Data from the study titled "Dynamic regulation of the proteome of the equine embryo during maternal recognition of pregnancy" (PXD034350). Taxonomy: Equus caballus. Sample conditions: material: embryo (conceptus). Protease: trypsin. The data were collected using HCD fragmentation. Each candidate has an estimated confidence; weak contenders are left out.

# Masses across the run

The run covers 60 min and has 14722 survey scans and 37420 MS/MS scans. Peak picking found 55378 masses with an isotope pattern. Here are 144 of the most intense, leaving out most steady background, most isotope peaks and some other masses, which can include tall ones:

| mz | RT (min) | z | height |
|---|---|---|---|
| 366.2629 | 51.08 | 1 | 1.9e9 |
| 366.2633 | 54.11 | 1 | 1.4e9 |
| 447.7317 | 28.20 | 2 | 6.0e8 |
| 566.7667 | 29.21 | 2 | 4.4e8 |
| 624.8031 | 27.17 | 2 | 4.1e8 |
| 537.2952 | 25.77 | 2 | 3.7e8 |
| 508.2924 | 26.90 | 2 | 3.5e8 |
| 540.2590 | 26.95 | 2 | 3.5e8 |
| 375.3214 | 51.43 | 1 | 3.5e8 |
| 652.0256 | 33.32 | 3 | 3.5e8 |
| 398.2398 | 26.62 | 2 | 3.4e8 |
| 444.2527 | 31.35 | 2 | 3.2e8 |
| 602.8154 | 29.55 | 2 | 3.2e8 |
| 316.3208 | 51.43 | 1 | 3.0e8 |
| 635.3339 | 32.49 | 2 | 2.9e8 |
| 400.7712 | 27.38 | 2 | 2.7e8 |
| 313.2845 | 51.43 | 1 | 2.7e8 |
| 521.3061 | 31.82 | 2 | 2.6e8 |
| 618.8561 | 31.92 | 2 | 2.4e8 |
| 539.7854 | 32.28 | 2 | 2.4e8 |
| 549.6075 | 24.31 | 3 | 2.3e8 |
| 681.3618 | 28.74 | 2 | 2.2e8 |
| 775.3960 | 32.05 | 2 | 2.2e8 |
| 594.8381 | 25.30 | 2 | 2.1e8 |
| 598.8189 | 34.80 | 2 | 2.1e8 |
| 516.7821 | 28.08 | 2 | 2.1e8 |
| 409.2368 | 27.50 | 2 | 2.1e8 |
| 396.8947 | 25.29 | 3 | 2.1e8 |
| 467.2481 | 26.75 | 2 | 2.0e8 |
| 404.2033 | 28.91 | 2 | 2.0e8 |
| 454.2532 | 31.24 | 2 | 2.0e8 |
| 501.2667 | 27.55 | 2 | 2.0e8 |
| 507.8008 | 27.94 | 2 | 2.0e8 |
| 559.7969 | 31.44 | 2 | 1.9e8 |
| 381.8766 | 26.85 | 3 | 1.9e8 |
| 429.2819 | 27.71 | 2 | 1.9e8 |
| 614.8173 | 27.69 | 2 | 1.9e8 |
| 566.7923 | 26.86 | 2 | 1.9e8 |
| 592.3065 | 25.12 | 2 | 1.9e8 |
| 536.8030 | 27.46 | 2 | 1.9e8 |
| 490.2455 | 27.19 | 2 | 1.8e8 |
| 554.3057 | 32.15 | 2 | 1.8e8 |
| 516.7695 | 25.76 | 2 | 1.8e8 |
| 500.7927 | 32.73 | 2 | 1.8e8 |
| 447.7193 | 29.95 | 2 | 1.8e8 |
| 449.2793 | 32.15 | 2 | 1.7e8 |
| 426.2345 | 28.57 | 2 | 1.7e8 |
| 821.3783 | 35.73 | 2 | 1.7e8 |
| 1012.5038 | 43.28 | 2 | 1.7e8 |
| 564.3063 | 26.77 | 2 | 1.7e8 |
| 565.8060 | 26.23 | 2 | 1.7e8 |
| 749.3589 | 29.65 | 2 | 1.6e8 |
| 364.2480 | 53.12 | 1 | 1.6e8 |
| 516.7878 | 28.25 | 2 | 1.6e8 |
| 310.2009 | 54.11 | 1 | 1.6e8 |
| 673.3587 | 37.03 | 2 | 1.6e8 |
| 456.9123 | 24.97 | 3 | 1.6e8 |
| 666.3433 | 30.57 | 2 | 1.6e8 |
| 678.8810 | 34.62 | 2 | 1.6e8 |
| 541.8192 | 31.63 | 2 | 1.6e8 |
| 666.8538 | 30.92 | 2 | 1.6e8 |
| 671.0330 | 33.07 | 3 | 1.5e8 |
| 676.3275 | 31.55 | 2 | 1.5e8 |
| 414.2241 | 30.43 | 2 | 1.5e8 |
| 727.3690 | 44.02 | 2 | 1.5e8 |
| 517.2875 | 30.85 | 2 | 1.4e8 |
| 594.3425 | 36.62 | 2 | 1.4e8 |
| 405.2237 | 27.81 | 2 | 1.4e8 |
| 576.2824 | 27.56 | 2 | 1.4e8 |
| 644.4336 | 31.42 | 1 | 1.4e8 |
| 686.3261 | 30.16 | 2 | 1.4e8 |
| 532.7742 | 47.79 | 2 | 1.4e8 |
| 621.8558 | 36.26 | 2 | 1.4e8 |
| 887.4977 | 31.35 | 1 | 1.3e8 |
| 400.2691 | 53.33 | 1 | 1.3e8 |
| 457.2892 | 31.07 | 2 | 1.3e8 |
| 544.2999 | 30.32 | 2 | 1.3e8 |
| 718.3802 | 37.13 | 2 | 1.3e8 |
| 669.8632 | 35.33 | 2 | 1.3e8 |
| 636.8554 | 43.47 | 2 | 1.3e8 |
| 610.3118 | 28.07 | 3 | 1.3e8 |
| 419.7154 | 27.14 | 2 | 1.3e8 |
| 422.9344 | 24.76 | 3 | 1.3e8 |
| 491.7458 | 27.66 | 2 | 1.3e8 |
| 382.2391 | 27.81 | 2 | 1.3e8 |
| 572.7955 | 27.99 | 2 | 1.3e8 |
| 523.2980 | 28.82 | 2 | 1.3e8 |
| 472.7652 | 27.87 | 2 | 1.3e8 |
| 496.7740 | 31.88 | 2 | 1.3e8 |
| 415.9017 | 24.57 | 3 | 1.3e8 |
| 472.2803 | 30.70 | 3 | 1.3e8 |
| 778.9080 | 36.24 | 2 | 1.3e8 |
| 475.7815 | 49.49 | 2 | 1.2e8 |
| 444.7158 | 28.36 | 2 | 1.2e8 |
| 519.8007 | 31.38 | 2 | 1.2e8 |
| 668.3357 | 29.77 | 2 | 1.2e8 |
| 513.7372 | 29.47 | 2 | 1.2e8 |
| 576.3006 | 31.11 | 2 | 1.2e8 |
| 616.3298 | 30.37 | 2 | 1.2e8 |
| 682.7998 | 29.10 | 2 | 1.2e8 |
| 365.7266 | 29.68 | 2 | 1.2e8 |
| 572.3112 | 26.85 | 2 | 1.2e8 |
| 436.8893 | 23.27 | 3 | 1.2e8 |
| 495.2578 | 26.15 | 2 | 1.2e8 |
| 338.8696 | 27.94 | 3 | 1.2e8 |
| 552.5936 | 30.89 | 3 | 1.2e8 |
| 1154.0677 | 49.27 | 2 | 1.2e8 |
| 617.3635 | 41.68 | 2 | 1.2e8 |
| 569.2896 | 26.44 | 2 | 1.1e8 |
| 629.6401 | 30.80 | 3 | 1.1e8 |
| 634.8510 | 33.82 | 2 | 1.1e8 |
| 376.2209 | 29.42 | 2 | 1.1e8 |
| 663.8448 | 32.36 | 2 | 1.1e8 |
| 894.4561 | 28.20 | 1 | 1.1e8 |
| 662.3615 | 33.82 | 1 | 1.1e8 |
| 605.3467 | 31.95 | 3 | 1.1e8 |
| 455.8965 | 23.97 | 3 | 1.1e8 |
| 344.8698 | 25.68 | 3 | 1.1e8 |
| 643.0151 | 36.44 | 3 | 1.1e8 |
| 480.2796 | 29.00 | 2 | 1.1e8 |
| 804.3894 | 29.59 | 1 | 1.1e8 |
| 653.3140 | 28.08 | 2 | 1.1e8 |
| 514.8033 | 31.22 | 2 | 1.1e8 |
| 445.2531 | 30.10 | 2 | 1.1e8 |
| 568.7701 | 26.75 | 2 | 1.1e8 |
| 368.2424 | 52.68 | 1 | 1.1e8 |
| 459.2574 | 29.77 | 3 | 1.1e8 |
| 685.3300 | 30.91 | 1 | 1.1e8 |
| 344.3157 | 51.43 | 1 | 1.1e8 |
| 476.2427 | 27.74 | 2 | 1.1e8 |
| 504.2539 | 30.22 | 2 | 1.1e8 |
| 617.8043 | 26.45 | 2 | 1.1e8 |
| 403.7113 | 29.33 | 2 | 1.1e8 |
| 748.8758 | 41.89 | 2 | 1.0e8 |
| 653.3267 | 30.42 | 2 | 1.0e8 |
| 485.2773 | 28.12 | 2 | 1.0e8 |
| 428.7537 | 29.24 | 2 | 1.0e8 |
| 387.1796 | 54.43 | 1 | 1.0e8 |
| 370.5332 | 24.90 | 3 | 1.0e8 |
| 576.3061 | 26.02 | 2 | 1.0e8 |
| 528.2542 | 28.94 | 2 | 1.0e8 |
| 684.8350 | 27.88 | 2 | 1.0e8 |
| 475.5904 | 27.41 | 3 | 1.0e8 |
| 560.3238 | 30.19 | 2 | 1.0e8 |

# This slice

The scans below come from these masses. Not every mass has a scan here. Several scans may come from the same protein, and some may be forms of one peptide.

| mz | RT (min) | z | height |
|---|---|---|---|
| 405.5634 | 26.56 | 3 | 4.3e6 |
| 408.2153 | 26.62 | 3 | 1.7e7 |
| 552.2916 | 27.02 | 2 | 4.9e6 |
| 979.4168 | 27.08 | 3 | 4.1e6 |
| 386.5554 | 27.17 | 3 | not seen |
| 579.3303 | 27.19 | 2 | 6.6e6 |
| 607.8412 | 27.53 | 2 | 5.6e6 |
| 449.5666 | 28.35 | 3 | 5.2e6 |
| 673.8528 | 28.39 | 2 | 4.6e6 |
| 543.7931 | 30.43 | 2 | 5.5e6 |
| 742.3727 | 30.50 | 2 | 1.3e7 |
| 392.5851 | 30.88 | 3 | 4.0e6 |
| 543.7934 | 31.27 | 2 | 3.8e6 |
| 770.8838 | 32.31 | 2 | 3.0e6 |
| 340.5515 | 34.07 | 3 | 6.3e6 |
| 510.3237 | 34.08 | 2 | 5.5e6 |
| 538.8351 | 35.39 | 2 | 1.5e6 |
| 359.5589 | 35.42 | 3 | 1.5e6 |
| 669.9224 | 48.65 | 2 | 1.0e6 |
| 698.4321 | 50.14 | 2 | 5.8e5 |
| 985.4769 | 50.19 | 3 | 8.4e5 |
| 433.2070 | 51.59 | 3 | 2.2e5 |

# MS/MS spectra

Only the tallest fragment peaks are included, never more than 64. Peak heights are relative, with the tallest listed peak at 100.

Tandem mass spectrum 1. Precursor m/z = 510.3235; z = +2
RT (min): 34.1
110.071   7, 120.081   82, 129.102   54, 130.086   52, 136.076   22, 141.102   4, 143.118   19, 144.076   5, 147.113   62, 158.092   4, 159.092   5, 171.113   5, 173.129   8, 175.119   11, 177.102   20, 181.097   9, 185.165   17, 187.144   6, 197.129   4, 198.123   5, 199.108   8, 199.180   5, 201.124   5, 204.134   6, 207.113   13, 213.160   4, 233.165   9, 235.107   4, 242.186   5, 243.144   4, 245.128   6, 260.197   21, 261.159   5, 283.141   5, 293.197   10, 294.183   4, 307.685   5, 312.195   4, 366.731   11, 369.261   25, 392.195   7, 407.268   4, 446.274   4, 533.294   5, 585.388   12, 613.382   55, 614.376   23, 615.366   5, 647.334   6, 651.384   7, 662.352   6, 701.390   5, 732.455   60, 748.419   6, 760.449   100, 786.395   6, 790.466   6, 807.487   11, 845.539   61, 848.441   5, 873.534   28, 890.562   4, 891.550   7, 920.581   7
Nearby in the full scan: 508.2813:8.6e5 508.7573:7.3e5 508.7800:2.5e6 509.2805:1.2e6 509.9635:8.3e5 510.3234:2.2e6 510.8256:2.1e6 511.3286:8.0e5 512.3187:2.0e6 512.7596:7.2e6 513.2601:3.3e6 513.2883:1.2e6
What it could be: {"VIRPFFLK": "99%"}
Annotated peaks: y1 147.113; y2 260.197; y3 407.268; y5 651.384; y6 807.487; b2 213.160; b3 369.261; b5 613.382; b6 760.449; b7 873.534; y1-H2O 129.102; y1-NH3 130.086; y2-H2O 242.186; y6-NH3 790.466; a2 185.165; a5 585.388; a6 732.455; a7 845.539; internal FL-CO 233.165; internal PF 245.128; internal FL 261.159; internal PFF 392.195; Imm-F 120.081

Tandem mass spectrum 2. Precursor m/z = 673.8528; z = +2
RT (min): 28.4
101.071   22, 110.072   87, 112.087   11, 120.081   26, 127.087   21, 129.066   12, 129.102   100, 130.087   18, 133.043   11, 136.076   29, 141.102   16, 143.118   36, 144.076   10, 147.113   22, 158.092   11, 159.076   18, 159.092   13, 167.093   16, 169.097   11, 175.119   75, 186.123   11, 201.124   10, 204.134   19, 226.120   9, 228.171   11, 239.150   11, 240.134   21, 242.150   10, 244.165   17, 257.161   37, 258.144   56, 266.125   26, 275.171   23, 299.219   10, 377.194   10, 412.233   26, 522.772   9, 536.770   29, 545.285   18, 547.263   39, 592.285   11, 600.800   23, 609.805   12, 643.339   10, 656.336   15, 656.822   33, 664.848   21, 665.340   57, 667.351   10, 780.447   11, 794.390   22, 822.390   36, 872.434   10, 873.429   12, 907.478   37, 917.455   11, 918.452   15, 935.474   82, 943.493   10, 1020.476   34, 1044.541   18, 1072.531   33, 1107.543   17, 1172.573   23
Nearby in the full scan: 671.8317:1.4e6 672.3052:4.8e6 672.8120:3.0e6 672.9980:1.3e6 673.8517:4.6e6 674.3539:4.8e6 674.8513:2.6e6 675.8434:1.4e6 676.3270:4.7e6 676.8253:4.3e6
What it could be: {"QRFDQFLHQK": "99%"}
Annotated peaks: y1 147.113; y2 275.171; y3 412.233; b4 547.263; b6 822.390; b7 935.474; b8 1072.531; b8 2+ 536.770; b9 2+ 600.800; y1-H2O 129.102; y1-NH3 130.087; y2-H2O 257.161; y2-NH3 258.144; y8-H2O 2+ 522.772; b7-H2O 917.455; b7-NH3 918.452; b9-NH3 2+ 592.285; a1 101.071; a6 794.390; a7 907.478; a8 1044.541; precursor-H2O 2+ 664.848; precursor-NH3 2+ 665.340; internal HQ 266.125; Imm-H 110.072; Imm-R-NH3 112.087; Imm-F 120.081

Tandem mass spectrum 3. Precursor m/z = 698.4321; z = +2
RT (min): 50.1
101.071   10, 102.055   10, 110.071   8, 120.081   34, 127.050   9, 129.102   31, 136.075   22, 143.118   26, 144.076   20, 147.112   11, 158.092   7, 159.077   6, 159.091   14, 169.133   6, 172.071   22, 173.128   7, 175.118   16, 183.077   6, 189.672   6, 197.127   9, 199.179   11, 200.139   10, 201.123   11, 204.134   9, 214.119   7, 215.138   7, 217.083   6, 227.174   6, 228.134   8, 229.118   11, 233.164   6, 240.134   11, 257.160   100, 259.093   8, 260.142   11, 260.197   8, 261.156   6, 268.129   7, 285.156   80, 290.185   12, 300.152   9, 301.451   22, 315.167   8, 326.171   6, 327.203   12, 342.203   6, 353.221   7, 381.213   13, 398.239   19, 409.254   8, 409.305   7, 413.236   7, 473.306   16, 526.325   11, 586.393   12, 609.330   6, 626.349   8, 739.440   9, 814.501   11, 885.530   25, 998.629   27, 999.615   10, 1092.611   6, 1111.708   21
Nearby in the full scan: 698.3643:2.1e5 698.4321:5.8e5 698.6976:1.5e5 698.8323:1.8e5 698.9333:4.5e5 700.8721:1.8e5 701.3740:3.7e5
What it could be: {"(cam)-NLLLAEVINVIK": "80%"}
Annotated peaks: y1 147.112; y2 260.197; y4 473.306; y5 586.393; y7 814.501; y8 885.530; y9 998.629; y10 1111.708; b1 172.071; b2 285.156; b3 398.239; y1-H2O 129.102; b2-NH3 268.129; b3-NH3 381.213; a1 144.076; a2 257.160; internal LL-CO 199.179; internal IN-CO 200.139; internal EV-CO 201.123; internal NV 214.119; internal LL 227.174; internal IN 228.134; internal EV 229.118; internal VIN 327.203; internal EVI 342.203; internal LAEV 413.236; Imm-E 102.055

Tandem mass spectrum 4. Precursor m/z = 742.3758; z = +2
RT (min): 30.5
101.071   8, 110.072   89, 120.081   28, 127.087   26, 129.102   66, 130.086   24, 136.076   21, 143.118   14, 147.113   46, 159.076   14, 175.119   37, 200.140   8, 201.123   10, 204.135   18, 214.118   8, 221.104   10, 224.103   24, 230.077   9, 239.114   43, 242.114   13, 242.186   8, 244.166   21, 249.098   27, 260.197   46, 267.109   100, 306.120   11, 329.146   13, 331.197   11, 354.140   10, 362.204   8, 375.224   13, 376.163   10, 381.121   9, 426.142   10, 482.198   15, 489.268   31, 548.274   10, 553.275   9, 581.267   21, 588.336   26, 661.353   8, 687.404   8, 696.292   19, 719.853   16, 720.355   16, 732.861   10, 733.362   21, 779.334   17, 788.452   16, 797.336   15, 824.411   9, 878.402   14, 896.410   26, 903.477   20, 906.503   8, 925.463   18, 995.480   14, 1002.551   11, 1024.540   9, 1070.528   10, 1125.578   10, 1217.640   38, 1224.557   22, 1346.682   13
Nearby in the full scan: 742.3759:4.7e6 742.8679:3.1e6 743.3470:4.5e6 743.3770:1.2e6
What it could be: {"HESQVDTVVNDLK": "99%"}
Annotated peaks: y1 147.113; y2 260.197; y3 375.224; y4 489.268; y5 588.336; y6 687.404; y7 788.452; y8 903.477; y9 1002.551; y11 1217.640; y12 1346.682; b2 267.109; b3 354.140; b4 482.198; b5 581.267; b6 696.292; b7 797.336; b8 896.410; b9 995.480; b11 1224.557; y1-H2O 129.102; y1-NH3 130.086; y2-H2O 242.186; b2-H2O 249.098; b7-H2O 779.334; b8-H2O 878.402; a2 239.114; a5 553.275; precursor-H2O 2+ 733.362; internal TV 201.123; internal VN 214.118; internal ND 230.077; internal VND 329.146; Imm-Q 101.071; Imm-H 110.072

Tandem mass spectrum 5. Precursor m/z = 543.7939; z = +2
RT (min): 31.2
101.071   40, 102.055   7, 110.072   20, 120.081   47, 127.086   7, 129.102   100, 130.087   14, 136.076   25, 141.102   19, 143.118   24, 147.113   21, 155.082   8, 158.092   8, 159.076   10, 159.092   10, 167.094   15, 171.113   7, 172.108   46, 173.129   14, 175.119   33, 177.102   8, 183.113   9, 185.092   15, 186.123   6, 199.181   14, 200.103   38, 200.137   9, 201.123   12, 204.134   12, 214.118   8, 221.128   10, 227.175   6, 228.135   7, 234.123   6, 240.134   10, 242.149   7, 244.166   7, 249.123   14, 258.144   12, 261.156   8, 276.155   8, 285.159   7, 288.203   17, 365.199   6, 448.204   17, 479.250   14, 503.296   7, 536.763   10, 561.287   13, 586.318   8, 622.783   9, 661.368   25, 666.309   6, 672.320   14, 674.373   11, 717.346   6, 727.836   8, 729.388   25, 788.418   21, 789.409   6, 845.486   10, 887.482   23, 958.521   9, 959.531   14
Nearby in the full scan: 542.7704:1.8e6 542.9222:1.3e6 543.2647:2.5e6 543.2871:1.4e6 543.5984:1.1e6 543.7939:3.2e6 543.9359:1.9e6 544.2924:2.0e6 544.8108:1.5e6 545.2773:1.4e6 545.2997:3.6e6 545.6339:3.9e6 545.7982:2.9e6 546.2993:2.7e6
What it could be: {"(cam)-AAVNLLGDEK": "85%"}
Annotated peaks: y1 147.113; y2 276.155; y4 448.204; y5 561.287; y6 674.373; y7 788.418; y8 887.482; y9 958.521; b2 200.103; y1-H2O 129.102; y1-NH3 130.087; y2-H2O 258.144; a1 101.071; a2 172.108; internal AVN 285.159; Imm-E 102.055

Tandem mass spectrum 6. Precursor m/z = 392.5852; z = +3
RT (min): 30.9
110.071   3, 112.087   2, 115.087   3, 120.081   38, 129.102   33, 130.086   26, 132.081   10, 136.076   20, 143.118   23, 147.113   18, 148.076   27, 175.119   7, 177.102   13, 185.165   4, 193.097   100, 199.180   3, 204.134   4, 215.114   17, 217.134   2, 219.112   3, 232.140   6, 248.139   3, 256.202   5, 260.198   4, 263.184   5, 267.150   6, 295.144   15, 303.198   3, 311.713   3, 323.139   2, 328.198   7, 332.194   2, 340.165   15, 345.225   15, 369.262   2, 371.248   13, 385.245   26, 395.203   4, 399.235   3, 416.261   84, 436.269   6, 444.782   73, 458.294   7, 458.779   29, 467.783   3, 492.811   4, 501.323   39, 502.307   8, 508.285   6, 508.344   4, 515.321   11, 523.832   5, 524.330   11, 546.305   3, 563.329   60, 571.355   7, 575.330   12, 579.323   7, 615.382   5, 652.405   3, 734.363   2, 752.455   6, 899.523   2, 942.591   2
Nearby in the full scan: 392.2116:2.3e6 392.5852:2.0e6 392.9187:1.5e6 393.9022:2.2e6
Compared with scan 1, this peptide measures about 156.10 Da heavier. The peaks in common include scan 1's y1 and y2. Shifted by that mass: scan 1's b2 to 369.262 (b3 here).
What it could be: {"RVIRPFFLK": "99%"}
Annotated peaks: y1 147.113; y2 260.198; y3 2+ 204.134; b3 369.262; b4 2+ 263.184; b5 2+ 311.713; b6 2+ 385.245; b7 2+ 458.779; b8 2+ 515.321; y1-H2O 129.102; y1-NH3 130.086; b2-NH3 2+ 120.081; b5-NH3 2+ 303.198; b6-NH3 752.455; b7-NH3 899.523; Imm-R-NH3 112.087

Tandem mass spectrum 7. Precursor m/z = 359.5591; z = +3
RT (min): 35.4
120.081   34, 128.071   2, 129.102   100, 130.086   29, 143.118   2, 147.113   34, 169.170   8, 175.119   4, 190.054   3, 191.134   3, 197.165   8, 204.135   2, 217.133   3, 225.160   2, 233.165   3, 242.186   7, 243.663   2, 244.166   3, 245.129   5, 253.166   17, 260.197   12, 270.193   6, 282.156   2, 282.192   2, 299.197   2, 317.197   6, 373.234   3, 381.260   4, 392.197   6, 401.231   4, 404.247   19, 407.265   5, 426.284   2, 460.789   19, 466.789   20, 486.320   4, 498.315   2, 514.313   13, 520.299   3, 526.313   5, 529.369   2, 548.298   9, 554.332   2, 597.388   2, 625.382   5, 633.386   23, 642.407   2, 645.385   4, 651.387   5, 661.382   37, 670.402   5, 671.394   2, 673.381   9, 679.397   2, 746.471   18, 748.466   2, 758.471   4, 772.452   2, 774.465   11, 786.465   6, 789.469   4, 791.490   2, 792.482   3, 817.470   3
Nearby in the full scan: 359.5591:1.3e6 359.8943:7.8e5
Compared with scan 1, this peptide measures about 57.02 Da heavier. The peaks in common include that scan's y1, y2, y3 and y5. Shifted by that mass: scan 1's b3 to 426.284, b5 to 670.402, b6 to 817.470.
What it could be: {"(cam)-VIRPFFLK": "85%"}
Annotated peaks: y1 147.113; y2 260.197; y3 407.265; y3 2+ 204.135; y4 554.332; y5 651.387; y6 2+ 404.247; y7 2+ 460.789; b3 426.284; b5 670.402; b6 817.470; y1-NH3 130.086; b4-H2O 2+ 253.166; a1 129.102; a2 242.186; a5 642.407; internal PF-CO 217.133; internal PF 245.129; internal IR 270.193; internal PFF 392.197; internal RPF 401.231; internal IRPF 514.313; internal RPFF 548.298; Imm-F 120.081

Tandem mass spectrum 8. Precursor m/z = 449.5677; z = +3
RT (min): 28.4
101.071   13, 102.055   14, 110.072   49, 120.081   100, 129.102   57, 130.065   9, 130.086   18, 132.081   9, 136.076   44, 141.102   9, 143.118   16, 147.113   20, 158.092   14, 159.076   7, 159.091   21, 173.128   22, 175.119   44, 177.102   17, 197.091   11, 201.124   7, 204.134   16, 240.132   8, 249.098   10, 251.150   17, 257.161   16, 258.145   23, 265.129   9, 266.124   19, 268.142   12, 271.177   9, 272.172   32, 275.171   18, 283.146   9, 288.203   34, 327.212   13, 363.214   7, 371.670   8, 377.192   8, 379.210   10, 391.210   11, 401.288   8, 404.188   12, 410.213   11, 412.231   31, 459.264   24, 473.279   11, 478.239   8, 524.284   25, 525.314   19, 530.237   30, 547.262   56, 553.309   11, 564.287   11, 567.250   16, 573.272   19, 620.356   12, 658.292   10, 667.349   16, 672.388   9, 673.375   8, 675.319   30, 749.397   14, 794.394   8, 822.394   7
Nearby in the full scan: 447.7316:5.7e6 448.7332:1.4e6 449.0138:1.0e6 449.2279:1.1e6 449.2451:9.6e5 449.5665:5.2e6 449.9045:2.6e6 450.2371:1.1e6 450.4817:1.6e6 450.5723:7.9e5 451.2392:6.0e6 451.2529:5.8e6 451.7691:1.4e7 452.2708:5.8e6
The same neutral mass as scan 2, at another charge and at about the same time. Shared peaks include that scan's b4, b6, y1, y2 and y3.
What it could be: {"QRFDQFLHQK": "90%"}
Annotated peaks: y1 147.113; y2 275.171; y3 412.231; y4 525.314; y5 672.388; b4 547.262; b5 675.319; b6 822.394; y1-H2O 129.102; y1-NH3 130.086; y2-H2O 257.161; y2-NH3 258.145; b2-NH3 268.142; b4-NH3 530.237; b4-H2O 2+ 265.129; b5-NH3 658.292; a1 101.071; a6 794.394; internal LHQ 379.210; Imm-H 110.072; Imm-F 120.081

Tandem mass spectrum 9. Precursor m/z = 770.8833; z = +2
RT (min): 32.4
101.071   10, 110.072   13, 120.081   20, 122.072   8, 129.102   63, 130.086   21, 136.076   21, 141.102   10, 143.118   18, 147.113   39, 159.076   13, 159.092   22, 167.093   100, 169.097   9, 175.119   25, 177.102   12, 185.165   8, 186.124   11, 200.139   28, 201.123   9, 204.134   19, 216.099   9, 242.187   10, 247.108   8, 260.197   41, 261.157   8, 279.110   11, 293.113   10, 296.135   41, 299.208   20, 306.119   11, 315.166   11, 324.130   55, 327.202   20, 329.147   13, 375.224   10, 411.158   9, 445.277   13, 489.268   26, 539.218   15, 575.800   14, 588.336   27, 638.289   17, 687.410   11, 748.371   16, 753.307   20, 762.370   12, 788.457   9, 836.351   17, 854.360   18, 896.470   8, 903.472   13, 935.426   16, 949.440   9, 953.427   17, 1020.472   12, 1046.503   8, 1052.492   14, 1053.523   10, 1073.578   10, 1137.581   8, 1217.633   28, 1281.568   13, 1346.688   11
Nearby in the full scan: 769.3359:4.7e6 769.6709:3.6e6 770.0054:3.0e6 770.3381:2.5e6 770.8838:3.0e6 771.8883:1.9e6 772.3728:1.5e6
Relative to scan 4, the neutral mass is about 57.01 Da heavier. Shared peaks include scan 4's y3, y4, y5, y6, y7, y8, y11 and y12. Moved by the same mass: that scan's b2 to 324.130, b3 to 411.158, b4 to 539.218, b5 to 638.289, b6 to 753.307.
What it could be: {"H(cam)ESQVDTVVNDLK": "55%", "(cam)-HESQVDTVVNDLK": "20%", "HE(cam)SQVDTVVNDLK": "15%"}
Too few site-determining ions to place the modification firmly.
Annotated peaks, taking the likeliest candidate: y1 147.113; y2 260.197; y3 375.224; y4 489.268; y5 588.336; y6 687.410; y7 788.457; y8 903.472; y11 1217.633; y12 1346.688; b2 324.130; b3 411.158; b4 539.218; b5 638.289; b6 753.307; b7 854.360; b8 953.427; b9 1052.492; b11 1281.568; y1-H2O 129.102; y1-NH3 130.086; y2-H2O 242.187; b2-H2O 306.119; b7-H2O 836.351; b8-H2O 935.426; a1 167.093; a2 296.135; precursor-NH3 2+ 762.370; internal TV 201.123; internal SQ 216.099; internal SQV 315.166; internal VND 329.147; Imm-Q 101.071; Imm-H 110.072

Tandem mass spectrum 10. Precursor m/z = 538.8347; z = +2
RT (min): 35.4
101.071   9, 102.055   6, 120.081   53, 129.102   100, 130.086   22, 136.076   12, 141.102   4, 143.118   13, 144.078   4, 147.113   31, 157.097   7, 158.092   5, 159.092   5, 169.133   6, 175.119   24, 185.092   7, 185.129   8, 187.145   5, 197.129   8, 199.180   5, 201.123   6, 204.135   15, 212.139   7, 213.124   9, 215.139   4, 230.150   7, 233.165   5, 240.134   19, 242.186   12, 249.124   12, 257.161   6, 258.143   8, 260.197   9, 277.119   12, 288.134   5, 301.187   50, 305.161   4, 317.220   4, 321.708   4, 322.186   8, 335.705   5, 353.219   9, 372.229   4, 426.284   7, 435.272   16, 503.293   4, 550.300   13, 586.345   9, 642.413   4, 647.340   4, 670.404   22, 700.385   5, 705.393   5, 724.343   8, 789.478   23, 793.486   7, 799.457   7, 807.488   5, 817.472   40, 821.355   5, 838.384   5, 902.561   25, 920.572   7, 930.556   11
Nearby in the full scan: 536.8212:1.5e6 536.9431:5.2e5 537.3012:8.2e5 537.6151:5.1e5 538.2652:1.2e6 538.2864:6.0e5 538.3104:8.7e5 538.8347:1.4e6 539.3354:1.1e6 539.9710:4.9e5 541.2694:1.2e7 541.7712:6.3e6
Same neutral mass as scan 7, at another charge and at about the same time. Shared peaks include that scan's b3, b5, b6, y1 and y2.
What it could be: {"(cam)-VIRPFFLK": "85%"}
Annotated peaks: y1 147.113; y2 260.197; y6 807.488; y7 920.572; b1 157.097; b3 426.284; b5 670.404; b5 2+ 335.705; b6 817.472; b7 930.556; y1-NH3 130.086; b6-H2O 799.457; a1 129.102; a2 242.186; a5 642.413; a6 789.478; a7 902.561; Imm-F 120.081

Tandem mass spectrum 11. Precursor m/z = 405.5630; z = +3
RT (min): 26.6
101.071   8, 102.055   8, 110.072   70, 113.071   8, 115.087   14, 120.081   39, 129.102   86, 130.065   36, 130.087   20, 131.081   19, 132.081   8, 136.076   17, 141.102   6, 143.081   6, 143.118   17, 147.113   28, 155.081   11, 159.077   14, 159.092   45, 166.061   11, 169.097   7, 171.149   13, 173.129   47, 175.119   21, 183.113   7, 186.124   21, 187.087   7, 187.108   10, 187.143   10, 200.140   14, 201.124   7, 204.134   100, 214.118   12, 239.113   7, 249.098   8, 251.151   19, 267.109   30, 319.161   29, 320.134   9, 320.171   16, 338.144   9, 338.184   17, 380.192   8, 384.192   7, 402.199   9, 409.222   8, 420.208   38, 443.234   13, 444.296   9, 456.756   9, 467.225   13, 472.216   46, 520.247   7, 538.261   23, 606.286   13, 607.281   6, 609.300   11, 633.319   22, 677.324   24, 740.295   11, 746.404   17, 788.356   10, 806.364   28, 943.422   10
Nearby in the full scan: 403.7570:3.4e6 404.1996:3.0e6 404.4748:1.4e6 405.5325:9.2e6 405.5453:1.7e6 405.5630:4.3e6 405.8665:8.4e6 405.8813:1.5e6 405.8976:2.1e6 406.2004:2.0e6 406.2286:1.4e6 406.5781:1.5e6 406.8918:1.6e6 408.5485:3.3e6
What it could be: {"AAVNLLGD(cam)EKK": "15%", "AAVNLLGDE(cam)KK": "15%", "AAVNLLGDEK(cam)K": "5%"}
Too few site-determining ions to place the modification firmly.
Annotated peaks, taking the likeliest candidate: y1 147.113; y5 633.319; y6 746.404; b2 143.081; y1-H2O 129.102; y1-NH3 130.087; b4-H2O 338.184; a2 115.087; Imm-E 102.055

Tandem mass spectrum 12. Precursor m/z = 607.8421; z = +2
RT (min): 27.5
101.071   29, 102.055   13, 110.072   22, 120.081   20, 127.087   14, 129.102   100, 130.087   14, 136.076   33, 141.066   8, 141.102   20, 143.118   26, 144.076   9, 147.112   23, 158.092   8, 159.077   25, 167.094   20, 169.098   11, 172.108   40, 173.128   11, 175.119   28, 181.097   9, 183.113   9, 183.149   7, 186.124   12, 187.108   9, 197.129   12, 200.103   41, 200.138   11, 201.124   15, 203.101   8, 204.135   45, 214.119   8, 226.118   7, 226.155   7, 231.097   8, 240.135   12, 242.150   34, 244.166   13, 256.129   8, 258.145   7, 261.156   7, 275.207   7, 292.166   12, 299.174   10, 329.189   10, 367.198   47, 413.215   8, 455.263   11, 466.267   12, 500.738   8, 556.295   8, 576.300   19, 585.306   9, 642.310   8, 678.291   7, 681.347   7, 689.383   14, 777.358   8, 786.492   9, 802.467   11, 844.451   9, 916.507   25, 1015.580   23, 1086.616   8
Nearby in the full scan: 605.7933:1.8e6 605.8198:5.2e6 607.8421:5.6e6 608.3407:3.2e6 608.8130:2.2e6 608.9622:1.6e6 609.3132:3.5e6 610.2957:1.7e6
Compared with scan 5, this peptide measures about 128.10 Da heavier. The peaks in common include scan 5's b2 and y1. Moved by the same mass: that scan's y4 to 576.300 (y5 here), y5 to 689.383 (y6 here), y6 to 802.467 (y7 here), y7 to 916.507 (y8 here), y8 to 1015.580 (y9 here).
What it could be: {"(cam)-AAVNLLGDEKK": "85%"}
Annotated peaks: y1 147.112; y2 275.207; y5 576.300; y6 689.383; y7 802.467; y8 916.507; y9 1015.580; y10 1086.616; b2 200.103; b3 299.174; b4 413.215; y1-H2O 129.102; y1-NH3 130.087; a1 101.071; a2 172.108; Imm-E 102.055

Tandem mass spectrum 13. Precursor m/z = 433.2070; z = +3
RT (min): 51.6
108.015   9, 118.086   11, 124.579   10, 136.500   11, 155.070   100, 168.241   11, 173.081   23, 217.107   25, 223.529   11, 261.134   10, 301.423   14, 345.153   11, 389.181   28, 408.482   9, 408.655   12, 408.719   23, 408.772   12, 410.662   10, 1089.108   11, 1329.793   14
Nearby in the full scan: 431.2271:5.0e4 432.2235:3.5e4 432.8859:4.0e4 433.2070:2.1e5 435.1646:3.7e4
What it could be: no reliable match

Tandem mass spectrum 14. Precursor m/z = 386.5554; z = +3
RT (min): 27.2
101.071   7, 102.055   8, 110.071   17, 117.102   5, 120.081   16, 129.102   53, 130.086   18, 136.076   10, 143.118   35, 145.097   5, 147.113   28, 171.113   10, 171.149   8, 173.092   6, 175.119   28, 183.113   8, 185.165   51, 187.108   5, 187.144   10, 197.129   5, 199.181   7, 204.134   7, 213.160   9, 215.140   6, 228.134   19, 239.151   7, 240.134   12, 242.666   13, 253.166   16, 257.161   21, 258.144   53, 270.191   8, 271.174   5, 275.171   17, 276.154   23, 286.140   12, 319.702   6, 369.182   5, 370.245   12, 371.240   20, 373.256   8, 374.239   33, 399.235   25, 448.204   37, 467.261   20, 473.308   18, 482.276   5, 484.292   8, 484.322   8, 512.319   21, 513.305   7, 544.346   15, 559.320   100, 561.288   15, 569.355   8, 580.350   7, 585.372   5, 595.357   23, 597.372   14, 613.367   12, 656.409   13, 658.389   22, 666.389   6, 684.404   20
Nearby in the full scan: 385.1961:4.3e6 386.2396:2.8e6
Against scan 5, this peptide measures about 71.07 Da heavier. Recurring here: that scan's y1, y2, y4 and y5. Moved by the same mass: that scan's b2 to 271.174 (b3 here).
What it could be: {"KAAVNLLGDEK": "99%"}
Annotated peaks: y1 147.113; y2 276.154; y4 448.204; y5 561.288; b3 271.174; b4 370.245; b5 484.292; b6 597.372; y1-H2O 129.102; y1-NH3 130.086; y2-H2O 258.144; b2-NH3 183.113; b3-H2O 253.166; b5-NH3 467.261; b6-NH3 580.350; internal LGD 286.140; Imm-E 102.055

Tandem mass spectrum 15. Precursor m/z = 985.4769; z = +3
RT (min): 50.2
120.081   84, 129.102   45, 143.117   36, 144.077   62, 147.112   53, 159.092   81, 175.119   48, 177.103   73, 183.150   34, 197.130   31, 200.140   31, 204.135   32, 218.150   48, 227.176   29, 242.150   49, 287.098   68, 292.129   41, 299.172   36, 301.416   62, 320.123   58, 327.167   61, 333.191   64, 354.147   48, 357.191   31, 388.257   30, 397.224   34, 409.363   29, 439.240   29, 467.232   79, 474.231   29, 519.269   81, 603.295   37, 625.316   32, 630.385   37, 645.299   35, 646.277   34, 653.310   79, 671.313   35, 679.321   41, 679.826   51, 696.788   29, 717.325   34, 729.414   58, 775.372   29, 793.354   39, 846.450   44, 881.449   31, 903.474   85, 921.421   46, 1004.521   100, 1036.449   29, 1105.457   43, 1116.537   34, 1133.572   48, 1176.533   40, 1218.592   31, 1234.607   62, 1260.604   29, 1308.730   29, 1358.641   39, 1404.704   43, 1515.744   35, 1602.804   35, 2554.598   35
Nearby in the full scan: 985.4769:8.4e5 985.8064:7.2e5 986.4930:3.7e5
What it could be: {"(cam)-FDPTQFQDC(cam)IIQGLTETGTDLEAVAK": "60%", "FD(cam)PTQFQDC(cam)IIQGLTETGTDLEAVAK": "15%"}
Too few site-determining ions to place the modification firmly.
Annotated peaks, taking the likeliest candidate: y1 147.112; y2 218.150; y4 388.257; y6 630.385; y8 846.450; y9 903.474; y10 1004.521; y11 1133.572; y12 1234.607; y14 1404.704; b2 320.123; b5 646.277; b6 793.354; b7 921.421; b8 1036.449; y1-H2O 129.102; y2-H2O 200.140; y11-NH3 1116.537; y15-NH3 1515.744; y23-H2O 2+ 1260.604; a1 177.103; a2 292.129; internal AVA 242.150; internal IQG 299.172; internal PTQ 327.167; internal PTQF 474.231; Imm-F 120.081

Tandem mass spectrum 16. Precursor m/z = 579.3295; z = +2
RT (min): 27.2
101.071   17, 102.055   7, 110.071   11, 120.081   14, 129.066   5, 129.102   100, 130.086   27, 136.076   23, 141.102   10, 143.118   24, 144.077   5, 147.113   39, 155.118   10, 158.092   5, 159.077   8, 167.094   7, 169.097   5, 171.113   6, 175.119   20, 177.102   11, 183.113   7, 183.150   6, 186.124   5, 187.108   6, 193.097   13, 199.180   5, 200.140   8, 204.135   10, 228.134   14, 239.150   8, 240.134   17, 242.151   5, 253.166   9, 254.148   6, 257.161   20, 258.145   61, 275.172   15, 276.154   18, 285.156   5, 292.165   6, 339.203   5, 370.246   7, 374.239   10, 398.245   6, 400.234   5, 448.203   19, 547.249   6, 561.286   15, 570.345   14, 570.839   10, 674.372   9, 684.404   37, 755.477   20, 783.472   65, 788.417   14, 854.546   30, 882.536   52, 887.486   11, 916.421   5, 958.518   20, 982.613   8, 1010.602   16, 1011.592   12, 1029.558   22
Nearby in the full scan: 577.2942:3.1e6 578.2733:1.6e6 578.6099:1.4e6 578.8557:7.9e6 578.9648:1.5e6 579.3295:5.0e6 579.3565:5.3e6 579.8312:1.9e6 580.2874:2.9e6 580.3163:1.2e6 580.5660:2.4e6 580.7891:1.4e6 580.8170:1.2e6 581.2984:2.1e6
The same neutral mass as scan 14, in a different charge state and at about the same time. The peaks in common include scan 14's b4, y1, y2, y4 and y5.
What it could be: {"KAAVNLLGDEK": "99%"}
Annotated peaks: y1 147.113; y2 276.154; y4 448.203; y5 561.286; y6 674.372; y7 788.417; y8 887.486; y9 958.518; y10 1029.558; b2 200.140; b4 370.246; y1-H2O 129.102; y1-NH3 130.086; y2-H2O 258.145; b2-NH3 183.113; b3-H2O 253.166; b3-NH3 254.148; internal AAV 242.151; internal AVN 285.156; Imm-E 102.055

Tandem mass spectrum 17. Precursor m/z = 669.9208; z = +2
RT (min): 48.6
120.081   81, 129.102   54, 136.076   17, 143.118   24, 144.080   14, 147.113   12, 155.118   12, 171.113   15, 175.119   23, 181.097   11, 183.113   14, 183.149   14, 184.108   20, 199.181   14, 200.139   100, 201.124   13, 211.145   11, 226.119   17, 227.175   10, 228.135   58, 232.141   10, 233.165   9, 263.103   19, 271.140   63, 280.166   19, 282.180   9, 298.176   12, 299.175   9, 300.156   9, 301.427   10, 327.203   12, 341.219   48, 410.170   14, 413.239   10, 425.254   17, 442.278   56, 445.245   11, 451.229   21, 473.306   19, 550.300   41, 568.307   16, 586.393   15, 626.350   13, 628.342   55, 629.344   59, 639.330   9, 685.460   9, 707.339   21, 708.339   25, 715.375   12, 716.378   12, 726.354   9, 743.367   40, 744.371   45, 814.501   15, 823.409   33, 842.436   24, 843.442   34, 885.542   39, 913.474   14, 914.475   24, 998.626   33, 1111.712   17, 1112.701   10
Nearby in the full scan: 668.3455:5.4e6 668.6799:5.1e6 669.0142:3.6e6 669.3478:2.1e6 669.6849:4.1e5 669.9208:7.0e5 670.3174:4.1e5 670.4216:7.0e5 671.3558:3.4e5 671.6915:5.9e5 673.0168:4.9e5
What it could be: {"NLLLAEVINVIK": "99%"}
Annotated peaks: y1 147.113; y4 473.306; y5 586.393; y6 685.460; y7 814.501; y8 885.542; y9 998.626; y10 1111.712; b2 228.135; b3 341.219; y1-H2O 129.102; a2 200.139; internal AEV 300.156; internal VIN 327.203; internal LAEV 413.239

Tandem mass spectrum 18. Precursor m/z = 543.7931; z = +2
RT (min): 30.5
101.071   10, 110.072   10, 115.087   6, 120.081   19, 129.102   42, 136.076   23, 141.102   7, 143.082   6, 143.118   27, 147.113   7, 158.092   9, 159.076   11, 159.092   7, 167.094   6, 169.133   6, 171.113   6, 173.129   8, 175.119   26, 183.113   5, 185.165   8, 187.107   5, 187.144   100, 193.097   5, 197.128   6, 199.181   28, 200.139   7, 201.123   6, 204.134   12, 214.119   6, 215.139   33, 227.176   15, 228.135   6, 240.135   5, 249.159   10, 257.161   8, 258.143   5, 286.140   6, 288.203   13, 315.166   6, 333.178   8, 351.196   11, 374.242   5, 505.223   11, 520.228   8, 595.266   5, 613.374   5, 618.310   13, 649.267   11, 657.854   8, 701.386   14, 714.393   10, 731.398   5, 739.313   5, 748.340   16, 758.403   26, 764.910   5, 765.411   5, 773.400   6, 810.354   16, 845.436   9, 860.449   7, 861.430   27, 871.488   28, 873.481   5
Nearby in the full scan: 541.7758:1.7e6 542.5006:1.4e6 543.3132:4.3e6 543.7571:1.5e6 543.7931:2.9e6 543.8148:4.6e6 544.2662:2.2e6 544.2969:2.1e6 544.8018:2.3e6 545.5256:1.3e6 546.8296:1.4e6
What it could be: {"AAVNLLGDE(cam)K": "35%"}
Annotated peaks: y1 147.113; y2 333.178; y4 505.223; y5 618.310; y6 731.398; y7 845.436; b2 143.082; y1-H2O 129.102; y2-H2O 315.166; a2 115.087

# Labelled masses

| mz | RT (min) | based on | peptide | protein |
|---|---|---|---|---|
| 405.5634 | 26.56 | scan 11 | AAVNLLGD(cam)EKK (only a guess) | REEP5, if the peptide is right |
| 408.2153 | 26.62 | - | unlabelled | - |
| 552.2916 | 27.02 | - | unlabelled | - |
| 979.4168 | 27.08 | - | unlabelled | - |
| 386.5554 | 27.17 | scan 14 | KAAVNLLGDEK | REEP5 |
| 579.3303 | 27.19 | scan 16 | KAAVNLLGDEK | REEP5 |
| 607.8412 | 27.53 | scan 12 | (cam)-AAVNLLGDEKK | REEP5 |
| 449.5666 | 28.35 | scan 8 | QRFDQFLHQK | REEP5 |
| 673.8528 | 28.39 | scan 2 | QRFDQFLHQK | REEP5 |
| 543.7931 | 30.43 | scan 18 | AAVNLLGDE(cam)K (only a guess) | REEP5, if the peptide is right |
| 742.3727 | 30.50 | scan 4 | HESQVDTVVNDLK | REEP5 |
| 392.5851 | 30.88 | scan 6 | RVIRPFFLK | REEP5 |
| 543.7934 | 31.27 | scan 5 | (cam)-AAVNLLGDEK | REEP5 |
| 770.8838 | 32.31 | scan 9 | H(cam)ESQVDTVVNDLK (site uncertain) | REEP5 |
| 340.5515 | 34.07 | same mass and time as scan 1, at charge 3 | VIRPFFLK | REEP5 |
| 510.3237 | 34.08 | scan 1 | VIRPFFLK | REEP5 |
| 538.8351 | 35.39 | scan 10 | (cam)-VIRPFFLK | REEP5 |
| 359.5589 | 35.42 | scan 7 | (cam)-VIRPFFLK | REEP5 |
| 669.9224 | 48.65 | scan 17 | NLLLAEVINVIK | ABAT |
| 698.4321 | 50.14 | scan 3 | (cam)-NLLLAEVINVIK (uncertain) | ABAT, if the peptide is right |
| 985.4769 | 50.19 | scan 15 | (cam)-FDPTQFQDC(cam)IIQGLTETGTDLEAVAK (uncertain) | BZW1, if the peptide is right |
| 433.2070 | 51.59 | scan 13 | unlabelled | - |

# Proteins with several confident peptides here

- Scans 1, 2, 4, 5, 6, 7, 8, 9, 10, 12, 14 and 16: 7 peptides of Receptor expression-enhancing protein (REEP5, A0A9L0RD83). These scans cover residues 7-16, 139-160 and 176-187 of its 189 residues. Scans 11 and 18 may belong here too.